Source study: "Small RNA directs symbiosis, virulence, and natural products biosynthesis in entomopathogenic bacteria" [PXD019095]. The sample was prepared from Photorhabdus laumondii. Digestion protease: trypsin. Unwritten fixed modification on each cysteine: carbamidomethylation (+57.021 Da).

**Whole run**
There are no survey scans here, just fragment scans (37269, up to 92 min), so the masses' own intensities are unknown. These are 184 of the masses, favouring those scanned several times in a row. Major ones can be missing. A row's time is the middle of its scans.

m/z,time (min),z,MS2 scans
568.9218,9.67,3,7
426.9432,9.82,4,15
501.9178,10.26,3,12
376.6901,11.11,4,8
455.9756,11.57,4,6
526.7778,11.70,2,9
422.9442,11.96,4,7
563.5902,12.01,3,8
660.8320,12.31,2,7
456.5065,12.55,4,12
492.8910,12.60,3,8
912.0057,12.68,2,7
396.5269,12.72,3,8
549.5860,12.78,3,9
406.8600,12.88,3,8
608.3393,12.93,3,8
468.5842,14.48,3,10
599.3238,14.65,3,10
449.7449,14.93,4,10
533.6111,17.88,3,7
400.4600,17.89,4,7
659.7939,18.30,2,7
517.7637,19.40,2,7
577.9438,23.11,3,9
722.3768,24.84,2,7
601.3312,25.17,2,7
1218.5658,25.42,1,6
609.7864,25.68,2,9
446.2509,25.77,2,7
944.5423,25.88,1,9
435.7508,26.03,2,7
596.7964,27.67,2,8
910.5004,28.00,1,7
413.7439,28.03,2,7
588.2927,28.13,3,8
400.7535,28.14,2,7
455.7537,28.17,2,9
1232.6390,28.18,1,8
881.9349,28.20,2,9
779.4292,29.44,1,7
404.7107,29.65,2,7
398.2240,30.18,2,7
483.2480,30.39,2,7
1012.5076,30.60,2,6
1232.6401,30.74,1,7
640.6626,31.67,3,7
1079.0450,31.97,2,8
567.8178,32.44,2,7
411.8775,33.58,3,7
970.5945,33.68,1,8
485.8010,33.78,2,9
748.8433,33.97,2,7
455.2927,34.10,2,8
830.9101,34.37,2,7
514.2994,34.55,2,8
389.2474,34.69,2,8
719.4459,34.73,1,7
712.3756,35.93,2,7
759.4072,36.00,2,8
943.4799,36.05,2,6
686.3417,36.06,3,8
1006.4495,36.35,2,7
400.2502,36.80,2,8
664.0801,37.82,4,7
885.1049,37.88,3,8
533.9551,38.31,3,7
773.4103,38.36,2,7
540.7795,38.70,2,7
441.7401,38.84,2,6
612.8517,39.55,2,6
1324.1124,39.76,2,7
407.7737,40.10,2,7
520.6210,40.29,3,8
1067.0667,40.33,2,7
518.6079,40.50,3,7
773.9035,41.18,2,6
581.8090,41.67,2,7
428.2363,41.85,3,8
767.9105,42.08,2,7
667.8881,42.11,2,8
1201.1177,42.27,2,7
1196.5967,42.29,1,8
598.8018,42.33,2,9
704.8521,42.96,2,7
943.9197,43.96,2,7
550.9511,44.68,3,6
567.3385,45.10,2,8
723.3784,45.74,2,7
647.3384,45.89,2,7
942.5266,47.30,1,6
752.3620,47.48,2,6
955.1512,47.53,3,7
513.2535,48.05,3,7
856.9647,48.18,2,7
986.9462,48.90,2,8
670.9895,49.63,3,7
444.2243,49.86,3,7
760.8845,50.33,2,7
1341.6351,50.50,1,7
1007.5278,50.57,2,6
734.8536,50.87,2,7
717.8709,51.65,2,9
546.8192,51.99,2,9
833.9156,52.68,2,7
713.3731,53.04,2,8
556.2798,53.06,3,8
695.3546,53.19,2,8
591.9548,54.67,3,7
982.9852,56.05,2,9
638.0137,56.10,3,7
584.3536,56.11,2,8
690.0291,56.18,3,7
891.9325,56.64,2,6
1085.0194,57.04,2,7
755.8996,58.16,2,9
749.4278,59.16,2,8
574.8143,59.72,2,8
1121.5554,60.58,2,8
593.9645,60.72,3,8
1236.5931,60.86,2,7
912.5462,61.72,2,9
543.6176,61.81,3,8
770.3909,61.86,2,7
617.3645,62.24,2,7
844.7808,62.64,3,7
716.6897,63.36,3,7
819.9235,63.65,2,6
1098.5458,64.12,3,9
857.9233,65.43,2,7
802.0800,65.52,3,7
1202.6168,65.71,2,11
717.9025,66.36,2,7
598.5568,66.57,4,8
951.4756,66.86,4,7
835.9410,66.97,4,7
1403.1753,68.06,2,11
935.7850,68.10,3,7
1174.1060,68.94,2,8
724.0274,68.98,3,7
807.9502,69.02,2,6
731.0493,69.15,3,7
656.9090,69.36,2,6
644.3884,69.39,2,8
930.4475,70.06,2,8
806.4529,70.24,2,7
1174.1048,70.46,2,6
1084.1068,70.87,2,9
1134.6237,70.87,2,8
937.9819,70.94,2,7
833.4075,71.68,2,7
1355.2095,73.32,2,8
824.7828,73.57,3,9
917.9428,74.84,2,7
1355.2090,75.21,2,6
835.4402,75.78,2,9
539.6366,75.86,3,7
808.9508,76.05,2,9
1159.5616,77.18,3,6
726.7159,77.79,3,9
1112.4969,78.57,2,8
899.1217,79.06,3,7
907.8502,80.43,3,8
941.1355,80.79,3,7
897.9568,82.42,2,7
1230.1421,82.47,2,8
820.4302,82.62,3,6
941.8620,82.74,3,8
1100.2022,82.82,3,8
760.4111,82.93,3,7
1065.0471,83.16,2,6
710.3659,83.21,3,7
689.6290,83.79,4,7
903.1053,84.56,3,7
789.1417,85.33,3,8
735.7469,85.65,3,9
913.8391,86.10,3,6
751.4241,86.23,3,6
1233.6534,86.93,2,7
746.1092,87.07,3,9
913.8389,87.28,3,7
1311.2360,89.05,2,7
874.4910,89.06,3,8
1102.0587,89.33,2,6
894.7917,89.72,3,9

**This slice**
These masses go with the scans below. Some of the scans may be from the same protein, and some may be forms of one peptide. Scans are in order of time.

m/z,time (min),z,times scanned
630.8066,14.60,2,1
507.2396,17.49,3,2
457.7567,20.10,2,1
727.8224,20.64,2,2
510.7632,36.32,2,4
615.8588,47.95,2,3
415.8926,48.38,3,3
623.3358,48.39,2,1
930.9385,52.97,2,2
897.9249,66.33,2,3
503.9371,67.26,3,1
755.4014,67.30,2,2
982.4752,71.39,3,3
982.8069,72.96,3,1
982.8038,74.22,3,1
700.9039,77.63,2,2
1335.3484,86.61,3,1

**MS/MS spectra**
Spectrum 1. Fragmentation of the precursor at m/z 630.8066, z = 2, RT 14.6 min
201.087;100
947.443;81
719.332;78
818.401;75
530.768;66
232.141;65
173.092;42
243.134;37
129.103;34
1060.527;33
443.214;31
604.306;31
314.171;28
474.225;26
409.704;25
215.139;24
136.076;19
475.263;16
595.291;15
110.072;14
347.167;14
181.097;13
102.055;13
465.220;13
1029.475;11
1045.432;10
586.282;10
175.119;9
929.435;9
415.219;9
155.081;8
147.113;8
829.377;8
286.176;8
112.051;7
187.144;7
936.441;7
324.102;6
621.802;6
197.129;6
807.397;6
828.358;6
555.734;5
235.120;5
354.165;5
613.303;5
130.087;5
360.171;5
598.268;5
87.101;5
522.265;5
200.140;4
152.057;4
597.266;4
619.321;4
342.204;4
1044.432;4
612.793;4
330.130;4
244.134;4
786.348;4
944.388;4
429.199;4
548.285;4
Interpretation: QGSGSGQSPSRGR (prob. 90%)
Annotated peaks:
175.12: y(1)
232.14: y(2)
475.26: y(4)
330.13: b(4)
786.35: b(9)
1029.48: b(11)
621.80: prec-H2O(2+)
Further peaks fit a co-eluting peptide: YCESTAAAMQK, 2+, precursor 630.27. Ions: y(1) 147.11, b(2) 324.10, y(5) 548.29, y(6) 619.32, y(8) 807.40, y(9) 936.44

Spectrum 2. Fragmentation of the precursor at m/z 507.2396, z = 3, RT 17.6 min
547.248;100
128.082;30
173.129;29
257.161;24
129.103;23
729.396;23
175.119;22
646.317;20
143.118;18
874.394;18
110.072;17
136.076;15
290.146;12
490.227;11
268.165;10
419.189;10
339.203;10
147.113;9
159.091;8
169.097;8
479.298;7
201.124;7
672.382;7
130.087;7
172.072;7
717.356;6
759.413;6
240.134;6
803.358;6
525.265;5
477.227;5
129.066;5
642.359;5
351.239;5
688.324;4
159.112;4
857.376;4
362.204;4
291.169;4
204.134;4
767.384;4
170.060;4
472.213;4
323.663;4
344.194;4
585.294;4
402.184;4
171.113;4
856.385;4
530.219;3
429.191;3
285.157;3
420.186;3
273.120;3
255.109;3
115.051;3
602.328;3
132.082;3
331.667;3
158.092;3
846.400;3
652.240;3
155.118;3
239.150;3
Interpretation: QENESQDWATLAK (prob. 60%) / PAEM[+15.9949]AFLMGHSGAGK (prob. 5%)
The evidence is split between these peptides.
Annotated peaks for the first candidate:
147.11: y(1)
129.10: y(1)-H2O
130.09: y(1)-NH3
201.12: y(2)-NH3
672.38: y(6)-NH3
159.09: Imm-W

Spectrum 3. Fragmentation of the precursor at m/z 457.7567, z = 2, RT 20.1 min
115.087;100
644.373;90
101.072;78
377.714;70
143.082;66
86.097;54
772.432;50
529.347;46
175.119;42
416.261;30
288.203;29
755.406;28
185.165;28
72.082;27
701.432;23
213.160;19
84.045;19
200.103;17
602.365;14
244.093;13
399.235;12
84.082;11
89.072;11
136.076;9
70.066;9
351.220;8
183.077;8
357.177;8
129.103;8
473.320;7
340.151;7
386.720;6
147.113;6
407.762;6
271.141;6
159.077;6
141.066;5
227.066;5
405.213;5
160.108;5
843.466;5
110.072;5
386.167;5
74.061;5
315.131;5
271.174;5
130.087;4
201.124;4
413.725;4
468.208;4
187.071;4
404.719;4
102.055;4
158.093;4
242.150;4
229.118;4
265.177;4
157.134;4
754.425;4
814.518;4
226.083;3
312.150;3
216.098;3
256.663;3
Interpretation: AAQDLQLR (prob. 99%)
Annotated peaks:
175.12: y(1)
288.20: y(2)
416.26: y(3)
529.35: y(4)
265.18: y(4)(2+)
644.37: y(5)
772.43: y(6)
386.72: y(6)(2+)
843.47: y(7)
143.08: b(2)
271.14: b(3)
386.17: b(4)
158.09: y(1)-NH3
271.17: y(2)-NH3
399.24: y(3)-NH3
256.66: y(4)-NH3(2+)
754.43: y(6)-H2O
755.41: y(6)-NH3
377.71: y(6)-H2O(2+)
413.73: y(7)-NH3(2+)
115.09: a(2)
200.10: int(AQ)
201.12: int(DL-CO)
216.10: int(QD-CO)
229.12: int(DL)
242.15: int(LQ)
244.09: int(QD)
315.13: int(AQD)
357.18: int(QDL)
84.05: Imm-Q-NH3
86.10: Imm-L/I
101.07: Imm-Q

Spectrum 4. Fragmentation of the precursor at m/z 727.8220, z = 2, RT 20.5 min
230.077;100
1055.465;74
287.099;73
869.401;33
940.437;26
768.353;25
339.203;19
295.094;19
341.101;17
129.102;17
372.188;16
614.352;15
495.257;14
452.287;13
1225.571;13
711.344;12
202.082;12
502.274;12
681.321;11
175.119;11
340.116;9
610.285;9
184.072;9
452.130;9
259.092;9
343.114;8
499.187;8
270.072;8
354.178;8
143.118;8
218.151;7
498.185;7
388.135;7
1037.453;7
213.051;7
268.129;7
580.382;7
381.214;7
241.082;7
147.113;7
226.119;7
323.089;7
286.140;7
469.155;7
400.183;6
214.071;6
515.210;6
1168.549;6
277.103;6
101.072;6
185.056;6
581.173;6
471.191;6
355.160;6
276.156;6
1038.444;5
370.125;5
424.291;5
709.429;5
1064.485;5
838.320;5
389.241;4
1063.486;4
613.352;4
Interpretation: NDGIDATSADNYAK (prob. 99%)
Annotated peaks:
147.11: y(1)
218.15: y(2)
381.21: y(3)
495.26: y(4)
610.29: y(5)
681.32: y(6)
768.35: y(7)
869.40: y(8)
940.44: y(9)
1055.47: y(10)
1168.55: y(11)
1225.57: y(12)
230.08: b(2)
287.10: b(3)
400.18: b(4)
515.21: b(5)
129.10: y(1)-H2O
1037.45: y(10)-H2O
1038.44: y(10)-NH3
213.05: b(2)-NH3
270.07: b(3)-NH3
498.19: b(5)-NH3
202.08: a(2)
372.19: a(4)
286.14: int(DGI)

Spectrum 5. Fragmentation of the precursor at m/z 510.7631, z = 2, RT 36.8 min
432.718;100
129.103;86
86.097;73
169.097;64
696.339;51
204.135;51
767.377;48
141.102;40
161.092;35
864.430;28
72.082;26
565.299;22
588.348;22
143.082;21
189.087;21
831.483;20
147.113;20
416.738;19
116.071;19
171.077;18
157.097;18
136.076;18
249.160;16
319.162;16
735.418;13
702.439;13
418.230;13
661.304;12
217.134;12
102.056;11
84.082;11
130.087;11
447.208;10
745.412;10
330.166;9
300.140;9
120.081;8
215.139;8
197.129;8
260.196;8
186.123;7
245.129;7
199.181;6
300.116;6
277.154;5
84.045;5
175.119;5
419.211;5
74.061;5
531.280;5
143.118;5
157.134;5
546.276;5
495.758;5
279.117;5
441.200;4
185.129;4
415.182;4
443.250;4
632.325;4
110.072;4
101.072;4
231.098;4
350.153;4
Interpretation: GVPAMFVN[+0.9840]GK (prob. 99%)
Annotated peaks:
147.11: y(1)
204.14: y(2)
319.16: y(3)
418.23: y(4)
565.30: y(5)
696.34: y(6)
767.38: y(7)
864.43: y(8)
432.72: y(8)(2+)
157.10: b(2)
130.09: y(1)-NH3
186.12: y(2)-H2O
129.10: a(2)
141.10: int(PA-CO)
169.10: int(PA)
197.13: int(VP)
279.12: int(MF)
300.14: int(PAM)
350.15: int(AMF)
447.21: int(PAMF)
546.28: int(PAMFV)
661.30: int(PAMFVN[+0.9840])
72.08: Imm-V
84.08: Imm-K-NH3
120.08: Imm-F

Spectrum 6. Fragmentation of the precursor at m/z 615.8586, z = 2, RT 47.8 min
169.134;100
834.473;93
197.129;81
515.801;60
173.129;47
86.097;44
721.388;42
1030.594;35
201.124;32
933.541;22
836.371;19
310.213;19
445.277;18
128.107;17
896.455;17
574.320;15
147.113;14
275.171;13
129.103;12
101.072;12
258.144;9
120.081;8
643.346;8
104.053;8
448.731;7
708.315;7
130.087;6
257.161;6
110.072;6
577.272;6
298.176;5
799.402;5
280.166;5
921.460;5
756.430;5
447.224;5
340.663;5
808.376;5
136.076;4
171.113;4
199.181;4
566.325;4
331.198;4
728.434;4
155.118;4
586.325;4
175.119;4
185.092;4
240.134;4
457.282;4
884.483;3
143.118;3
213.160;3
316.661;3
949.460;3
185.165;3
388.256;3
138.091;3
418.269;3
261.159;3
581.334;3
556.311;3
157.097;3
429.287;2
Interpretation: VTPVLFEGIQK (prob. 99%)
Annotated peaks:
147.11: y(1)
275.17: y(2)
388.26: y(3)
445.28: y(4)
574.32: y(5)
721.39: y(6)
834.47: y(7)
933.54: y(8)
1030.59: y(9)
515.80: y(9)(2+)
566.33: y(10)(2+)
201.12: b(2)
298.18: b(3)
129.10: y(1)-H2O
130.09: y(1)-NH3
257.16: y(2)-H2O
258.14: y(2)-NH3
556.31: y(5)-H2O
280.17: b(3)-H2O
173.13: a(2)
143.12: int(GI-CO)
169.13: int(PV-CO)
171.11: int(GI)
185.17: int(VL-CO)
197.13: int(PV)
213.16: int(VL)
261.16: int(LF)
310.21: int(PVL)
447.22: int(LFEG)
457.28: int(PVLF)
586.33: int(PVLFE)
643.35: int(PVLFEG)
86.10: Imm-L/I
101.07: Imm-Q
120.08: Imm-F

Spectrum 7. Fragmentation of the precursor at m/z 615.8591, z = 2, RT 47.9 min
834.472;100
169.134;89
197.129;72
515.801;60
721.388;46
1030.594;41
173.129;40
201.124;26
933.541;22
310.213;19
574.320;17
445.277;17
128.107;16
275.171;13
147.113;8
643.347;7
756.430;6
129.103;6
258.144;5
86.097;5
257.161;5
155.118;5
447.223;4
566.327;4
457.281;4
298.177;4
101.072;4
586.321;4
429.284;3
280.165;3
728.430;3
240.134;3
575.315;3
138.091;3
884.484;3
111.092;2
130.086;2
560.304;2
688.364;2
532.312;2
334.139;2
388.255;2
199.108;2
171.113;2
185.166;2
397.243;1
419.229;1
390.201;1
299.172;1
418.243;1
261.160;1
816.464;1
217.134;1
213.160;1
The same precursor as scan 6 and at about the same time. Shared peaks include that scan's y(4), y(5), y(6), y(7), y(8), y(9), y(9)(2+) and y(10)(2+).
Interpretation: VTPVLFEGIQK (prob. 99%)
Annotated peaks:
147.11: y(1)
275.17: y(2)
388.26: y(3)
445.28: y(4)
574.32: y(5)
721.39: y(6)
834.47: y(7)
933.54: y(8)
1030.59: y(9)
515.80: y(9)(2+)
566.33: y(10)(2+)
201.12: b(2)
298.18: b(3)
397.24: b(4)
129.10: y(1)-H2O
130.09: y(1)-NH3
257.16: y(2)-H2O
258.14: y(2)-NH3
816.46: y(7)-H2O
280.17: b(3)-H2O
173.13: a(2)
169.13: int(PV-CO)
171.11: int(GI)
185.17: int(VL-CO)
197.13: int(PV)
199.11: int(TP)
213.16: int(VL)
261.16: int(LF)
299.17: int(GIQ)
310.21: int(PVL)
334.14: int(FEG)
390.20: int(LFE)
447.22: int(LFEG)
457.28: int(PVLF)
586.32: int(PVLFE)
643.35: int(PVLFEG)
86.10: Imm-L/I
101.07: Imm-Q
575.32: y(5) isotope

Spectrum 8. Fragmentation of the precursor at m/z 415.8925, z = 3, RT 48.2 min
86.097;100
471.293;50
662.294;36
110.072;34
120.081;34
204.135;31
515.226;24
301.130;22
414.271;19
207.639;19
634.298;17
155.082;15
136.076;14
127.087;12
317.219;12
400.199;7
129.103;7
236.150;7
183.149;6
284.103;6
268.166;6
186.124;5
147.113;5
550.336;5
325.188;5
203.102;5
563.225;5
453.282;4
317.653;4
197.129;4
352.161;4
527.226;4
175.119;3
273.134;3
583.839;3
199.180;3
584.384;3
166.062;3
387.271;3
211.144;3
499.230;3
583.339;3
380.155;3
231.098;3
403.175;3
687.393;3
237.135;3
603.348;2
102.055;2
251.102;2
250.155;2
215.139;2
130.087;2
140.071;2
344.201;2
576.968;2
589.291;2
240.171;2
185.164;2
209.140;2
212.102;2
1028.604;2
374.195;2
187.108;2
Interpretation: YHVDFLGPLGK (prob. 99%)
Annotated peaks:
147.11: y(1)
204.14: y(2)
317.22: y(3)
414.27: y(4)
207.64: y(4)(2+)
471.29: y(5)
236.15: y(5)(2+)
301.13: b(2)
400.20: b(3)
515.23: b(4)
662.29: b(5)
129.10: y(1)-H2O
130.09: y(1)-NH3
186.12: y(2)-H2O
187.11: y(2)-NH3
273.13: a(2)
634.30: a(5)
127.09: int(GP-CO)
155.08: int(GP)
183.15: int(PL-CO)
209.14: int(HV-CO)
211.14: int(PL)
237.14: int(HV)
268.17: int(LGP)
325.19: int(GPLG)
352.16: int(HVD)
499.23: int(HVDF)
86.10: Imm-L/I
110.07: Imm-H
120.08: Imm-F
136.08: Imm-Y

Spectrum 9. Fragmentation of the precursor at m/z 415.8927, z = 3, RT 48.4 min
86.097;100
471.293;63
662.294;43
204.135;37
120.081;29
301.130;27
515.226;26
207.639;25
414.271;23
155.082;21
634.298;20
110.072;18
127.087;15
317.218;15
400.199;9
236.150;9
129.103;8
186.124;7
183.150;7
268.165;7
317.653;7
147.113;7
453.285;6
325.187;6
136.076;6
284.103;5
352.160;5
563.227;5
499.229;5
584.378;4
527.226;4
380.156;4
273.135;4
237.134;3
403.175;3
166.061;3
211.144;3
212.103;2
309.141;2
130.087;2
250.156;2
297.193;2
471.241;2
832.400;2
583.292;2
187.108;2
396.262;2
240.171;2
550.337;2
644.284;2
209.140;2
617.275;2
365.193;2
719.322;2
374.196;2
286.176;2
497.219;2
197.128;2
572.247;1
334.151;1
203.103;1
The same precursor as scan 8 and at about the same time. Shared peaks include that scan's b(5), y(1), y(2), y(3), y(4), y(4)(2+), y(5) and y(5)(2+).
Interpretation: YHVDFLGPLGK (prob. 99%)
Annotated peaks:
147.11: y(1)
204.14: y(2)
317.22: y(3)
414.27: y(4)
207.64: y(4)(2+)
471.29: y(5)
236.15: y(5)(2+)
584.38: y(6)
301.13: b(2)
400.20: b(3)
515.23: b(4)
662.29: b(5)
832.40: b(7)
129.10: y(1)-H2O
130.09: y(1)-NH3
186.12: y(2)-H2O
187.11: y(2)-NH3
396.26: y(4)-H2O
497.22: b(4)-H2O
644.28: b(5)-H2O
273.14: a(2)
634.30: a(5)
127.09: int(GP-CO)
155.08: int(GP)
183.15: int(PL-CO)
209.14: int(HV-CO)
211.14: int(PL)
237.13: int(HV)
268.17: int(LGP)
325.19: int(GPLG)
352.16: int(HVD)
499.23: int(HVDF)
86.10: Imm-L/I
110.07: Imm-H
120.08: Imm-F
136.08: Imm-Y

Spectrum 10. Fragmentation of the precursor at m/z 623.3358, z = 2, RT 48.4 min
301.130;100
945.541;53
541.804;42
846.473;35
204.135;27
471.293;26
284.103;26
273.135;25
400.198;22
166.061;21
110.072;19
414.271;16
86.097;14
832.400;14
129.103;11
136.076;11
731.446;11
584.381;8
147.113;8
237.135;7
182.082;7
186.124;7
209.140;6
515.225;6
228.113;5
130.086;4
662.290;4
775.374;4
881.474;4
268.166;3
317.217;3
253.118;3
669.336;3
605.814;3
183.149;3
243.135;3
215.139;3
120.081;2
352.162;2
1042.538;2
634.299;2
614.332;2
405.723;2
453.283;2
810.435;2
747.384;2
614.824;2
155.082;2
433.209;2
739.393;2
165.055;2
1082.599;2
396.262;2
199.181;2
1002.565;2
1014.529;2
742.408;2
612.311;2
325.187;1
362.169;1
Same neutral mass as scan 9, at another charge and at about the same time. Recurring here: that scan's b(5), b(7), y(1), y(2), y(3), y(4), y(5) and y(6).
Interpretation: YHVDFLGPLGK (prob. 99%)
Annotated peaks:
147.11: y(1)
204.14: y(2)
317.22: y(3)
414.27: y(4)
471.29: y(5)
584.38: y(6)
731.45: y(7)
846.47: y(8)
945.54: y(9)
1082.60: y(10)
541.80: y(10)(2+)
301.13: b(2)
400.20: b(3)
515.23: b(4)
662.29: b(5)
775.37: b(6)
832.40: b(7)
1042.54: b(9)
129.10: y(1)-H2O
130.09: y(1)-NH3
186.12: y(2)-H2O
396.26: y(4)-H2O
273.14: a(2)
634.30: a(5)
747.38: a(6)
1014.53: a(9)
614.33: prec-H2O(2+)
614.82: prec-NH3(2+)
155.08: int(GP)
209.14: int(HV-CO)
237.14: int(HV)
268.17: int(LGP)
325.19: int(GPLG)
352.16: int(HVD)
362.17: int(VDF)
433.21: int(DFLG)
86.10: Imm-L/I
110.07: Imm-H
120.08: Imm-F
136.08: Imm-Y

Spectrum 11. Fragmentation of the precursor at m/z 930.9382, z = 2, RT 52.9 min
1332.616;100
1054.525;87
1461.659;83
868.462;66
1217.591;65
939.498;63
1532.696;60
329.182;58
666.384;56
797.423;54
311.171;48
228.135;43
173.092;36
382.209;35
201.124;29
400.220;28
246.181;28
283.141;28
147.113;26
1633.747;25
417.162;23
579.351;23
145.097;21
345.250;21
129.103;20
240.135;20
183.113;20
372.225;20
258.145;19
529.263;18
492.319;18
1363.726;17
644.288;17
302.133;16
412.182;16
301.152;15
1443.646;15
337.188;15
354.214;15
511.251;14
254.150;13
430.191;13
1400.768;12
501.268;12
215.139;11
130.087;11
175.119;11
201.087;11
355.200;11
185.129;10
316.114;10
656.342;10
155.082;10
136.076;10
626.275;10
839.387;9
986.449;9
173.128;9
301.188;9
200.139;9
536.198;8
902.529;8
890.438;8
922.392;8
Interpretation: AGVTAEDYDAAMSSFVVK (prob. 99%)
Annotated peaks:
147.11: y(1)
246.18: y(2)
345.25: y(3)
492.32: y(4)
579.35: y(5)
666.38: y(6)
797.42: y(7)
868.46: y(8)
939.50: y(9)
1054.53: y(10)
1217.59: y(11)
1332.62: y(12)
1461.66: y(13)
1532.70: y(14)
1633.75: y(15)
228.14: b(3)
329.18: b(4)
400.22: b(5)
529.26: b(6)
644.29: b(7)
129.10: y(1)-H2O
130.09: y(1)-NH3
1443.65: y(13)-H2O
311.17: b(4)-H2O
382.21: b(5)-H2O
511.25: b(6)-H2O
626.28: b(7)-H2O
200.14: a(3)
301.19: a(4)
372.23: a(5)
501.27: a(6)
145.10: int(TA-CO)
155.08: int(TA-H2O)
173.09: int(TA)
173.13: int(VT-CO)
183.11: int(VT-H2O)
201.09: int(AE)
201.12: int(VT)
240.14: int(GVT-H2O)
258.15: int(GVT)
302.13: int(TAE)
316.11: int(AED)
417.16: int(TAED)
136.08: Imm-Y

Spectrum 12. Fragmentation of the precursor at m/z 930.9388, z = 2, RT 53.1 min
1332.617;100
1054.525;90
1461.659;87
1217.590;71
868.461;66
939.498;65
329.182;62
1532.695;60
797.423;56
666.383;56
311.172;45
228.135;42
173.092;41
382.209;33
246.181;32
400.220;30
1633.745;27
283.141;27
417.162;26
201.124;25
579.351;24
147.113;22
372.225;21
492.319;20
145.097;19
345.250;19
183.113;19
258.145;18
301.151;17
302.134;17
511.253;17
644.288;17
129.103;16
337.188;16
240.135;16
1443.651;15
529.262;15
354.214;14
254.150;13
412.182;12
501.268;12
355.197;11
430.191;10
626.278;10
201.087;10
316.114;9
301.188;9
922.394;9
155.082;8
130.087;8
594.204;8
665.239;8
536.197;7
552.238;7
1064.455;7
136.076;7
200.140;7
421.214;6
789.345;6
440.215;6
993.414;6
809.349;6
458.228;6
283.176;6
Same precursor as scan 11 and at about the same time. Recurring here: scan 11's y(8), y(9), y(10), y(11), y(12), y(13), y(14) and y(15).
Interpretation: AGVTAEDYDAAMSSFVVK (prob. 99%)
Annotated peaks:
147.11: y(1)
246.18: y(2)
345.25: y(3)
492.32: y(4)
579.35: y(5)
666.38: y(6)
797.42: y(7)
868.46: y(8)
939.50: y(9)
1054.53: y(10)
1217.59: y(11)
1332.62: y(12)
1461.66: y(13)
1532.70: y(14)
1633.75: y(15)
228.14: b(3)
329.18: b(4)
400.22: b(5)
529.26: b(6)
644.29: b(7)
993.41: b(10)
1064.46: b(11)
129.10: y(1)-H2O
130.09: y(1)-NH3
1443.65: y(13)-H2O
311.17: b(4)-H2O
382.21: b(5)-H2O
511.25: b(6)-H2O
626.28: b(7)-H2O
789.35: b(8)-H2O
200.14: a(3)
301.19: a(4)
372.23: a(5)
501.27: a(6)
145.10: int(TA-CO)
155.08: int(TA-H2O)
173.09: int(TA)
183.11: int(VT-H2O)
201.09: int(AE)
201.12: int(VT)
240.14: int(GVT-H2O)
258.15: int(GVT)
302.13: int(TAE)
316.11: int(AED)
417.16: int(TAED)
421.21: int(SSFV)
136.08: Imm-Y

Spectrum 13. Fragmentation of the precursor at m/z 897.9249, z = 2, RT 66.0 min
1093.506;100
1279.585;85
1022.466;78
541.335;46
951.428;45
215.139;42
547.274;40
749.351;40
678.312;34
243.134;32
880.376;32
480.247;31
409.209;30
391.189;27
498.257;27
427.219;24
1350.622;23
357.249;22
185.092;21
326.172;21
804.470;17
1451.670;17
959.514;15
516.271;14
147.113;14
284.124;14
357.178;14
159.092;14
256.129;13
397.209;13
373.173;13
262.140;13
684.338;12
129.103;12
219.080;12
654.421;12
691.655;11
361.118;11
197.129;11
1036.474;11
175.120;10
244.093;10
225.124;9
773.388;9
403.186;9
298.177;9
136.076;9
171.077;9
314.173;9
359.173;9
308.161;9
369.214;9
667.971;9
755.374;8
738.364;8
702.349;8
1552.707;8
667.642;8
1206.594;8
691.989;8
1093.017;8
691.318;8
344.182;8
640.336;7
Interpretation: ELTTAWAAAMAMGVEDK (prob. 99%)
Annotated peaks:
147.11: y(1)
262.14: y(2)
547.27: y(5)
678.31: y(6)
749.35: y(7)
951.43: y(9)
1022.47: y(10)
1093.51: y(11)
1279.59: y(12)
1350.62: y(13)
1451.67: y(14)
1552.71: y(15)
243.13: b(2)
344.18: b(3)
516.27: b(5)
702.35: b(6)
773.39: b(7)
129.10: y(1)-H2O
373.17: y(3)-H2O
225.12: b(2)-H2O
326.17: b(3)-H2O
427.22: b(4)-H2O
498.26: b(5)-H2O
684.34: b(6)-H2O
755.37: b(7)-H2O
215.14: a(2)
359.17: int(TAW)
159.09: Imm-W

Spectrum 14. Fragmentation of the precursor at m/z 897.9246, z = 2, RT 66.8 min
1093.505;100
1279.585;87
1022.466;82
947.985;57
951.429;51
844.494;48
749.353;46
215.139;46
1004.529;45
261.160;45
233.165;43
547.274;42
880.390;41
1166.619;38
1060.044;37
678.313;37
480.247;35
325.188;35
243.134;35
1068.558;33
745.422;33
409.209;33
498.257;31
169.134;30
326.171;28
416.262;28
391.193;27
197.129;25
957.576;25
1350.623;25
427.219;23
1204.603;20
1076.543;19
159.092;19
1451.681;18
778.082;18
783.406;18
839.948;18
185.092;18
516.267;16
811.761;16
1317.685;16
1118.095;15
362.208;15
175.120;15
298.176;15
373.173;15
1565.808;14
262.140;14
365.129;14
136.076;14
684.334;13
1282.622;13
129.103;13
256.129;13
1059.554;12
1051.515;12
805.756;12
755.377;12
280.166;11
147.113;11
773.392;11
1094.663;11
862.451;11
The same precursor as scan 13. The peaks in common include that scan's y(6), y(7), y(9), y(10), y(11), y(12), y(13) and y(14).
Interpretation: ELTTAWAAAMAMGVEDK (prob. 99%)
Annotated peaks:
147.11: y(1)
262.14: y(2)
547.27: y(5)
678.31: y(6)
749.35: y(7)
880.39: y(8)
951.43: y(9)
1022.47: y(10)
1093.51: y(11)
1279.59: y(12)
1350.62: y(13)
1451.68: y(14)
243.13: b(2)
516.27: b(5)
773.39: b(7)
129.10: y(1)-H2O
373.17: y(3)-H2O
326.17: b(3)-H2O
427.22: b(4)-H2O
498.26: b(5)-H2O
684.33: b(6)-H2O
755.38: b(7)-H2O
215.14: a(2)
159.09: Imm-W
Further peaks fit a co-eluting peptide: FLTPVQLTDINDNQHIVTLDALGR, 3+, precursor 898.48. Ions: y(1) 175.12, b(2) 261.16, b(3) 362.21, y(4) 416.26, y(7) 745.42, y(8) 844.49, y(9) 957.58, y(14) 1565.81

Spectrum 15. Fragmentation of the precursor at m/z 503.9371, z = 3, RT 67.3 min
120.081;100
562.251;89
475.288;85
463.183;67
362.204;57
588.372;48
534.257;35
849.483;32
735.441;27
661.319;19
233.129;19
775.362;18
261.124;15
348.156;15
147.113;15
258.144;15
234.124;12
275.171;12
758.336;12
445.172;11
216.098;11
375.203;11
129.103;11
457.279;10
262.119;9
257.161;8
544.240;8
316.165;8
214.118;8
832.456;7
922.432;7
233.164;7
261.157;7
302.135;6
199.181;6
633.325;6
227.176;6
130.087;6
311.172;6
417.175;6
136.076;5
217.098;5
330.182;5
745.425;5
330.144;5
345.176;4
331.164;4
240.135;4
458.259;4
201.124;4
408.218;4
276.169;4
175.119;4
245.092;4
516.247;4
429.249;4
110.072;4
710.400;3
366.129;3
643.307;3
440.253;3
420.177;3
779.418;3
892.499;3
Interpretation: PYSDVVNFLLSQK (prob. 99%)
Annotated peaks:
147.11: y(1)
275.17: y(2)
362.20: y(3)
475.29: y(4)
588.37: y(5)
735.44: y(6)
849.48: y(7)
261.12: b(2)
348.16: b(3)
463.18: b(4)
562.25: b(5)
661.32: b(6)
775.36: b(7)
922.43: b(8)
129.10: y(1)-H2O
130.09: y(1)-NH3
257.16: y(2)-H2O
258.14: y(2)-NH3
345.18: y(3)-NH3
457.28: y(4)-H2O
458.26: y(4)-NH3
832.46: y(7)-NH3
330.14: b(3)-H2O
445.17: b(4)-H2O
544.24: b(5)-H2O
643.31: b(6)-H2O
758.34: b(7)-NH3
233.13: a(2)
534.26: a(5)
633.33: a(6)
199.18: int(LL-CO)
201.12: int(LS)
214.12: int(VN)
216.10: int(SQ)
227.18: int(LL)
233.16: int(FL-CO)
234.12: int(NF-CO)
261.16: int(FL)
262.12: int(NF)
302.14: int(SDV)
366.13: int(YSD)
375.20: int(NFL)
120.08: Imm-F
136.08: Imm-Y

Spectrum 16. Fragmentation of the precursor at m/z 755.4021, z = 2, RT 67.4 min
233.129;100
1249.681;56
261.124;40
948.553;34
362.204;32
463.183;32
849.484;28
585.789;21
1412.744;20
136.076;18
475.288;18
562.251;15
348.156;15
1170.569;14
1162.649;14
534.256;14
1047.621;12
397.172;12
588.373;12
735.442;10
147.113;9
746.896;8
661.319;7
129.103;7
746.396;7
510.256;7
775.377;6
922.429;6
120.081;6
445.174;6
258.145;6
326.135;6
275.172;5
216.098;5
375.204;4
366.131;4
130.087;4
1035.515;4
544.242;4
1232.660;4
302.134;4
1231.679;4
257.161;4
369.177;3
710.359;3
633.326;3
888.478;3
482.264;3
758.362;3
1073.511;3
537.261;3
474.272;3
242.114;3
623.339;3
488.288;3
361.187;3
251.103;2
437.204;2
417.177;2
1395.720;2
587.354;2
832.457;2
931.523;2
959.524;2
Same neutral mass as scan 15, at another charge and at about the same time. The peaks in common include scan 15's b(8), y(1), y(2), y(3), y(4), y(5), y(6) and y(7).
Interpretation: PYSDVVNFLLSQK (prob. 99%)
Annotated peaks:
147.11: y(1)
275.17: y(2)
362.20: y(3)
475.29: y(4)
588.37: y(5)
735.44: y(6)
849.48: y(7)
948.55: y(8)
1047.62: y(9)
1162.65: y(10)
1249.68: y(11)
1412.74: y(12)
261.12: b(2)
348.16: b(3)
463.18: b(4)
562.25: b(5)
661.32: b(6)
922.43: b(8)
1035.52: b(9)
129.10: y(1)-H2O
130.09: y(1)-NH3
257.16: y(2)-H2O
258.15: y(2)-NH3
832.46: y(7)-NH3
931.52: y(8)-NH3
1231.68: y(11)-H2O
1232.66: y(11)-NH3
1395.72: y(12)-NH3
445.17: b(4)-H2O
544.24: b(5)-H2O
233.13: a(2)
534.26: a(5)
633.33: a(6)
746.40: prec-H2O(2+)
746.90: prec-NH3(2+)
216.10: int(SQ)
251.10: int(YS)
302.13: int(SDV)
361.19: int(VNF)
366.13: int(YSD)
375.20: int(NFL)
474.27: int(VNFL)
488.29: int(NFLL)
120.08: Imm-F
136.08: Imm-Y

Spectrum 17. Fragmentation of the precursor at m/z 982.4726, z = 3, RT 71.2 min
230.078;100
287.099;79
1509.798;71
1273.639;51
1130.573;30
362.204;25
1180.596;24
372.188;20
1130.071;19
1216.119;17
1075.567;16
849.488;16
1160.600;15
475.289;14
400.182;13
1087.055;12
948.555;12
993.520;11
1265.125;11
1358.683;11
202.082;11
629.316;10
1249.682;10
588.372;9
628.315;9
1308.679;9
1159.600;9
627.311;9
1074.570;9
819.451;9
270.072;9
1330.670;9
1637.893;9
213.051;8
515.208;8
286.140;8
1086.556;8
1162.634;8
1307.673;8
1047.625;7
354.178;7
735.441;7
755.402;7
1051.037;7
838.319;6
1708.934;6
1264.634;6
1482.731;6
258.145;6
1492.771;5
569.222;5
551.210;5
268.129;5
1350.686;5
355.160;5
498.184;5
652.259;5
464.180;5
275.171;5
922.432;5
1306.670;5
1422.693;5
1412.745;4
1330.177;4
Against scan 16, this peptide measures about 1435.61 Da heavier. Shared peaks include scan 16's y(4), y(5), y(6), y(7), y(8), y(9), y(11) and y(12).
Interpretation: NDGIDATSADNYAKPYSDVVNFLLSQK (prob. 90%)
Annotated peaks:
275.17: y(2)
362.20: y(3)
475.29: y(4)
588.37: y(5)
735.44: y(6)
849.49: y(7)
948.56: y(8)
1047.63: y(9)
1249.68: y(11)
1412.75: y(12)
1509.80: y(13)
755.40: y(13)(2+)
1637.89: y(14)
819.45: y(14)(2+)
1708.93: y(15)
993.52: y(17)(2+)
1051.04: y(18)(2+)
1086.56: y(19)(2+)
1130.07: y(20)(2+)
1180.60: y(21)(2+)
1216.12: y(22)(2+)
1330.18: y(24)(2+)
1358.68: y(25)(2+)
230.08: b(2)
287.10: b(3)
400.18: b(4)
515.21: b(5)
258.15: y(2)-NH3
1492.77: y(13)-NH3
1265.13: y(23)-NH3(2+)
213.05: b(2)-NH3
270.07: b(3)-NH3
498.18: b(5)-NH3
569.22: b(6)-NH3
202.08: a(2)
372.19: a(4)
286.14: int(DGI)
464.18: int(ADNY)
1087.06: y(19)(2+) isotope
1130.57: y(20)(2+) isotope
1330.67: y(24)(2+) isotope

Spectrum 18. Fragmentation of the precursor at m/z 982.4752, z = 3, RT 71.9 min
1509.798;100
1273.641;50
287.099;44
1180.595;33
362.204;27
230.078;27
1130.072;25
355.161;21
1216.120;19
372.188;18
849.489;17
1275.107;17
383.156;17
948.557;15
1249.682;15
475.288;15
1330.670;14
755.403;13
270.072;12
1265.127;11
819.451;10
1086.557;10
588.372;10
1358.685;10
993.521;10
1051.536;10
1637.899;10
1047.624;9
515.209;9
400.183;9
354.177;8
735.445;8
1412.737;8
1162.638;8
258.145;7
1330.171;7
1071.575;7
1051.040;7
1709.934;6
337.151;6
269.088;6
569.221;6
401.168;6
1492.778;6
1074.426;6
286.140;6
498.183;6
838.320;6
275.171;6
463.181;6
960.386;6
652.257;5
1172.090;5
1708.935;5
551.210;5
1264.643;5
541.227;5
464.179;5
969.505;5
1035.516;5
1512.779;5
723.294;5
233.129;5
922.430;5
The same precursor as scan 17. The peaks in common include that scan's y(17)(2+), y(18)(2+), y(19)(2+), y(20)(2+), y(21)(2+), y(22)(2+), y(24)(2+) and y(25)(2+).
Interpretation: NDGIDATSADNYAKPYSDVVNFLLSQK (prob. 99%)
Annotated peaks:
275.17: y(2)
362.20: y(3)
475.29: y(4)
588.37: y(5)
735.45: y(6)
849.49: y(7)
948.56: y(8)
1047.62: y(9)
1162.64: y(10)
1249.68: y(11)
1412.74: y(12)
1509.80: y(13)
755.40: y(13)(2+)
1637.90: y(14)
819.45: y(14)(2+)
1708.94: y(15)
993.52: y(17)(2+)
1051.04: y(18)(2+)
1086.56: y(19)(2+)
1130.07: y(20)(2+)
1180.60: y(21)(2+)
1216.12: y(22)(2+)
1273.64: y(23)(2+)
1330.17: y(24)(2+)
1358.69: y(25)(2+)
230.08: b(2)
287.10: b(3)
400.18: b(4)
515.21: b(5)
960.39: b(10)
1074.43: b(11)
258.15: y(2)-NH3
1492.78: y(13)-NH3
1172.09: y(21)-NH3(2+)
1265.13: y(23)-NH3(2+)
269.09: b(3)-H2O
270.07: b(3)-NH3
383.16: b(4)-NH3
498.18: b(5)-NH3
569.22: b(6)-NH3
372.19: a(4)
286.14: int(DGI)
401.17: int(DGID)
463.18: int(PYSD)
464.18: int(ADNY)
1051.54: y(18)(2+) isotope
1330.67: y(24)(2+) isotope
1709.93: y(15) isotope

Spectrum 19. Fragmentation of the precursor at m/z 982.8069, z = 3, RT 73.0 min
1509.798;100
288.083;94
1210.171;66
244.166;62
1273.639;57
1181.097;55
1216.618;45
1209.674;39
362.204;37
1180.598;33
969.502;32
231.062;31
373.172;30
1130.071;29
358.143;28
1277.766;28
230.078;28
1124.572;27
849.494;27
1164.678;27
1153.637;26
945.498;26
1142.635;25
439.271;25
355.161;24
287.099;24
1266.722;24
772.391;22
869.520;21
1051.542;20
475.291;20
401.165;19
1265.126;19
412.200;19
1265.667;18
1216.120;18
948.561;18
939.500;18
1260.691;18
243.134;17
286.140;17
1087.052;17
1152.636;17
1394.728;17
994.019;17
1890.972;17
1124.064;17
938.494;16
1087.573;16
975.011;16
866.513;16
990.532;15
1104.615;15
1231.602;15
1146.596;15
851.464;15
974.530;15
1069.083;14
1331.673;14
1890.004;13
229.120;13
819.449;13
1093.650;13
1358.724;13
Compared with scan 18, this peptide measures about 1.00 Da heavier. Recurring here: scan 18's y(7), y(8), y(13), y(14)(2+), y(20)(2+), y(21)(2+), y(22)(2+) and y(23)(2+).
Interpretation: N[+0.9840]DGIDATSADNYAKPYSDVVNFLLSQK (prob. 55%) / NDGIDATSADN[+0.9840]YAKPYSDVVNFLLSQK (prob. 25%)
Positional isomers that this scan does not fully resolve.
Annotated peaks for the first candidate:
362.20: y(3)
475.29: y(4)
849.49: y(7)
948.56: y(8)
1509.80: y(13)
819.45: y(14)(2+)
1130.07: y(20)(2+)
1180.60: y(21)(2+)
1216.12: y(22)(2+)
1273.64: y(23)(2+)
231.06: b(2)
288.08: b(3)
401.17: b(4)
1394.73: y(12)-H2O
1265.13: y(23)-NH3(2+)
373.17: a(4)
286.14: int(DGI)
1181.10: y(21)(2+) isotope
1216.62: y(22)(2+) isotope

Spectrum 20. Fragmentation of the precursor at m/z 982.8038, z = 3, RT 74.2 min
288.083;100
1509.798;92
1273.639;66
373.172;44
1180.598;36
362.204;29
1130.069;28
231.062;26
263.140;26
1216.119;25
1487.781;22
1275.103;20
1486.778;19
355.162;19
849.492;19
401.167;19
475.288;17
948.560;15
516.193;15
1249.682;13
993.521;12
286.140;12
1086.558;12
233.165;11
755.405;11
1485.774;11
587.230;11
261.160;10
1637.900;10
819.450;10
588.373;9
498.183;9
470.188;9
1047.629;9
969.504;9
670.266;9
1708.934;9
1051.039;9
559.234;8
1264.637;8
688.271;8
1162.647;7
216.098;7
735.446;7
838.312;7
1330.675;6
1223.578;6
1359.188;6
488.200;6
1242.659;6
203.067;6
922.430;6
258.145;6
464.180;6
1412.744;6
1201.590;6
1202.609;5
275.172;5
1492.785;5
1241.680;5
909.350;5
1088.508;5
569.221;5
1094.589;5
Relative to scan 18, this peptide measures about 0.99 Da heavier. Shared peaks include that scan's y(15), y(17)(2+), y(18)(2+), y(19)(2+), y(20)(2+), y(21)(2+), y(22)(2+) and y(23)(2+). Moved by the same mass: that scan's b(2) to 231.06, b(3) to 288.08, b(4) to 401.17, b(5) to 516.19.
Interpretation: N[+0.9840]DGIDATSADNYAKPYSDVVNFLLSQK (prob. 98%)
Annotated peaks:
275.17: y(2)
362.20: y(3)
475.29: y(4)
588.37: y(5)
735.45: y(6)
849.49: y(7)
948.56: y(8)
1047.63: y(9)
1162.65: y(10)
1249.68: y(11)
1412.74: y(12)
1509.80: y(13)
755.41: y(13)(2+)
1637.90: y(14)
819.45: y(14)(2+)
1708.93: y(15)
993.52: y(17)(2+)
1051.04: y(18)(2+)
1086.56: y(19)(2+)
1130.07: y(20)(2+)
1180.60: y(21)(2+)
1216.12: y(22)(2+)
1273.64: y(23)(2+)
231.06: b(2)
288.08: b(3)
401.17: b(4)
516.19: b(5)
587.23: b(6)
688.27: b(7)
258.15: y(2)-NH3
1492.79: y(13)-NH3
1264.64: y(23)-H2O(2+)
498.18: b(5)-H2O
569.22: b(6)-H2O
670.27: b(7)-H2O
203.07: a(2)
373.17: a(4)
488.20: a(5)
559.23: a(6)
216.10: int(SQ)
233.17: int(FL-CO)
261.16: int(FL)
286.14: int(DGI)
464.18: int(ADNY)

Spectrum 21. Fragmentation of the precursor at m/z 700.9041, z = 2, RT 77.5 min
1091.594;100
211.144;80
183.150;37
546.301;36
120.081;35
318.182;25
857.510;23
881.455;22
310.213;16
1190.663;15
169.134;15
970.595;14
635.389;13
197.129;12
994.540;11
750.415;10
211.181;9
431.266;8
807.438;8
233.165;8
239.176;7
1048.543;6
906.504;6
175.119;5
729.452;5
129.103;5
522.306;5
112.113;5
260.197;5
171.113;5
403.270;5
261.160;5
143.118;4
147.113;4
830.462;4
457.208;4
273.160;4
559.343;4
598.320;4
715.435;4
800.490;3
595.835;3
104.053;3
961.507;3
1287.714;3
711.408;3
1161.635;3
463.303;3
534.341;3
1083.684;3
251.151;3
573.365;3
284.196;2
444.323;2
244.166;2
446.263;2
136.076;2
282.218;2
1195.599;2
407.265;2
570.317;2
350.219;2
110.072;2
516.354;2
Interpretation: LPVPLMDLSLFR (prob. 99%)
Annotated peaks:
175.12: y(1)
522.31: y(4)
635.39: y(5)
750.42: y(6)
881.46: y(7)
994.54: y(8)
1091.59: y(9)
546.30: y(9)(2+)
1190.66: y(10)
595.84: y(10)(2+)
1287.71: y(11)
211.14: b(2)
310.21: b(3)
407.27: b(4)
183.15: a(2)
282.22: a(3)
169.13: int(PV-CO)
197.13: int(PV)
233.17: int(LF-CO)
261.16: int(LF)
457.21: int(PLMD)
104.05: Imm-M
120.08: Imm-F
Further peaks fit a co-eluting peptide: GIFILGAGVEAILK, 2+, precursor 700.93. Ions: y(1) 147.11, b(2) 171.11, y(2) 260.20, b(3) 318.18, b(4) 431.27, y(4) 444.32, y(5) 573.37, y(7) 729.45, y(8) 800.49, y(9) 857.51, y(10) 970.60, y(11) 1083.68

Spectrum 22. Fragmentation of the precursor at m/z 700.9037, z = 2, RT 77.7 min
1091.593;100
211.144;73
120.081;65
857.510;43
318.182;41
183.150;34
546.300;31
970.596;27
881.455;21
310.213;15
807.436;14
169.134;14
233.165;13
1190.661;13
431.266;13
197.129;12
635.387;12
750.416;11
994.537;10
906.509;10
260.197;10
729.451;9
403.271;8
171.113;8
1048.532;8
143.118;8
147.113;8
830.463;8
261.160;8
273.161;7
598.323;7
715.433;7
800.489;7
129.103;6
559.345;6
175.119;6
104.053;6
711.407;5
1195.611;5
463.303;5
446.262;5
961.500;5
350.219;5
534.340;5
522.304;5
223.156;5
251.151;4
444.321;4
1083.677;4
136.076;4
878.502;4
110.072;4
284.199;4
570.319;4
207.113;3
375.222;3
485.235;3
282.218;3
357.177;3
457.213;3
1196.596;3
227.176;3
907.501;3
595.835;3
The same precursor as scan 21 and at about the same time. Recurring here: that scan's y(5), y(6), y(7), y(8), y(9), y(9)(2+), y(10) and y(10)(2+).
Interpretation: LPVPLMDLSLFR (prob. 99%)
Annotated peaks:
175.12: y(1)
522.30: y(4)
635.39: y(5)
750.42: y(6)
881.46: y(7)
994.54: y(8)
1091.59: y(9)
546.30: y(9)(2+)
1190.66: y(10)
595.84: y(10)(2+)
211.14: b(2)
310.21: b(3)
183.15: a(2)
282.22: a(3)
169.13: int(PV-CO)
197.13: int(PV)
233.17: int(LF-CO)
261.16: int(LF)
457.21: int(PLMD)
104.05: Imm-M
120.08: Imm-F
Further peaks fit a co-eluting peptide: GIFILGAGVEAILK, 2+, precursor 700.93. Ions: y(1) 147.11, b(2) 171.11, y(2) 260.20, b(3) 318.18, b(4) 431.27, y(4) 444.32, y(7) 729.45, y(8) 800.49, y(9) 857.51, y(10) 970.60, y(11) 1083.68

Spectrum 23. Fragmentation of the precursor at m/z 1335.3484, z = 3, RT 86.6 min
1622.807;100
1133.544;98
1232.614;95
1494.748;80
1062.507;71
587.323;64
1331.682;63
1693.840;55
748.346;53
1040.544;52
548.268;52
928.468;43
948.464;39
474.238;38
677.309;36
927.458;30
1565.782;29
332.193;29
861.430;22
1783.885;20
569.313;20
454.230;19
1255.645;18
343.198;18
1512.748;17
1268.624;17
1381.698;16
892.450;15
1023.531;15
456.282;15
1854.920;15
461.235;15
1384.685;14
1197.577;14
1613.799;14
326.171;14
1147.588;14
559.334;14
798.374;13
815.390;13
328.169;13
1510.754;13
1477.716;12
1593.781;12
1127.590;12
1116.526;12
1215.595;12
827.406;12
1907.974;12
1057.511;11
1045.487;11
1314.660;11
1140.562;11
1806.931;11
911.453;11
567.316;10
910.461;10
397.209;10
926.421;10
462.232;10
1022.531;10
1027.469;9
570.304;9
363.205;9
Interpretation: MTLQLPNEISQEQTGLALETLAGAYVVANSLAESEGQK (prob. 99%)
Annotated peaks:
332.19: y(3)
461.24: y(4)
548.27: y(5)
677.31: y(6)
748.35: y(7)
861.43: y(8)
948.46: y(9)
1062.51: y(10)
1133.54: y(11)
1232.61: y(12)
1331.68: y(13)
1494.75: y(14)
1565.78: y(15)
1622.81: y(16)
1693.84: y(17)
1806.93: y(18)
1907.97: y(19)
474.24: b(4)
587.32: b(5)
927.46: b(8)
1040.54: b(9)
1127.59: b(10)
1255.65: b(11)
1384.69: b(12)
1512.75: b(13)
1613.80: b(14)
1783.89: b(16)
1854.92: b(17)
1045.49: y(10)-NH3
1116.53: y(11)-NH3
1215.60: y(12)-NH3
1314.66: y(13)-NH3
1477.72: y(14)-NH3
328.17: b(3)-H2O
569.31: b(5)-H2O
570.30: b(5)-NH3
1022.53: b(9)-H2O
1023.53: b(9)-NH3
559.33: a(5)
343.20: int(TLQ)
454.23: int(LPNE)
456.28: int(TLQL)
462.23: y(4) isotope

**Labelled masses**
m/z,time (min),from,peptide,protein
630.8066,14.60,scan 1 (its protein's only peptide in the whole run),QGSGSGQSPSRGR,"HRNR of Homo sapiens, a contaminant (rests on one peptide)"
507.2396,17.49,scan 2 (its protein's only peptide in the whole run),QENESQDWATLAK (uncertain),"uroporphyrinogen-III C-methyltransferase (Q7N2V6), if the peptide is right (rests on one peptide)"
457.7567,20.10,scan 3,AAQDLQLR,dsbA
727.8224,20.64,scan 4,NDGIDATSADNYAK,dsbA
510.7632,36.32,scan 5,GVPAMFVN[+0.9840]GK,dsbA
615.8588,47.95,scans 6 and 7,VTPVLFEGIQK,dsbA
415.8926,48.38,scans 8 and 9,YHVDFLGPLGK,dsbA
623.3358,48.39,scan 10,YHVDFLGPLGK,dsbA
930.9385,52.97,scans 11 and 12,AGVTAEDYDAAMSSFVVK,dsbA
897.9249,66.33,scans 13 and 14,ELTTAWAAAMAMGVEDK,dsbA
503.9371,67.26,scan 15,PYSDVVNFLLSQK,dsbA
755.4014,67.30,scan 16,PYSDVVNFLLSQK,dsbA
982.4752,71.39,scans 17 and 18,NDGIDATSADNYAKPYSDVVNFLLSQK,dsbA
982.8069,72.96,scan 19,N[+0.9840]DGIDATSADNYAKPYSDVVNFLLSQK (site uncertain),dsbA
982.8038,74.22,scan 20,N[+0.9840]DGIDATSADNYAKPYSDVVNFLLSQK,dsbA
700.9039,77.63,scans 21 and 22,LPVPLMDLSLFR,MFS transporter (A0A6L9JNG8)
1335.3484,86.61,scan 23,MTLQLPNEISQEQTGLALETLAGAYVVANSLAESEGQK,MFS transporter (A0A6L9JNG8)

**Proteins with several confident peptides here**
- Scans 3, 4, 5, 6, 7, 8, 9, 10, 11, 12, 13, 14, 15, 16, 17, 18, 19 and 20: 9 peptides of Thiol:disulfide interchange protein (dsbA, A0A6L9JK43). These scans cover residues 78-116, 133-150, 159-176 and 181-207 of its 207 residues.
- Scans 21, 22 and 23: 2 peptides of MFS transporter (GPY51_05035, A0A6L9JNG8). These scans cover residues 258-269 and 427-464 of its 510 residues.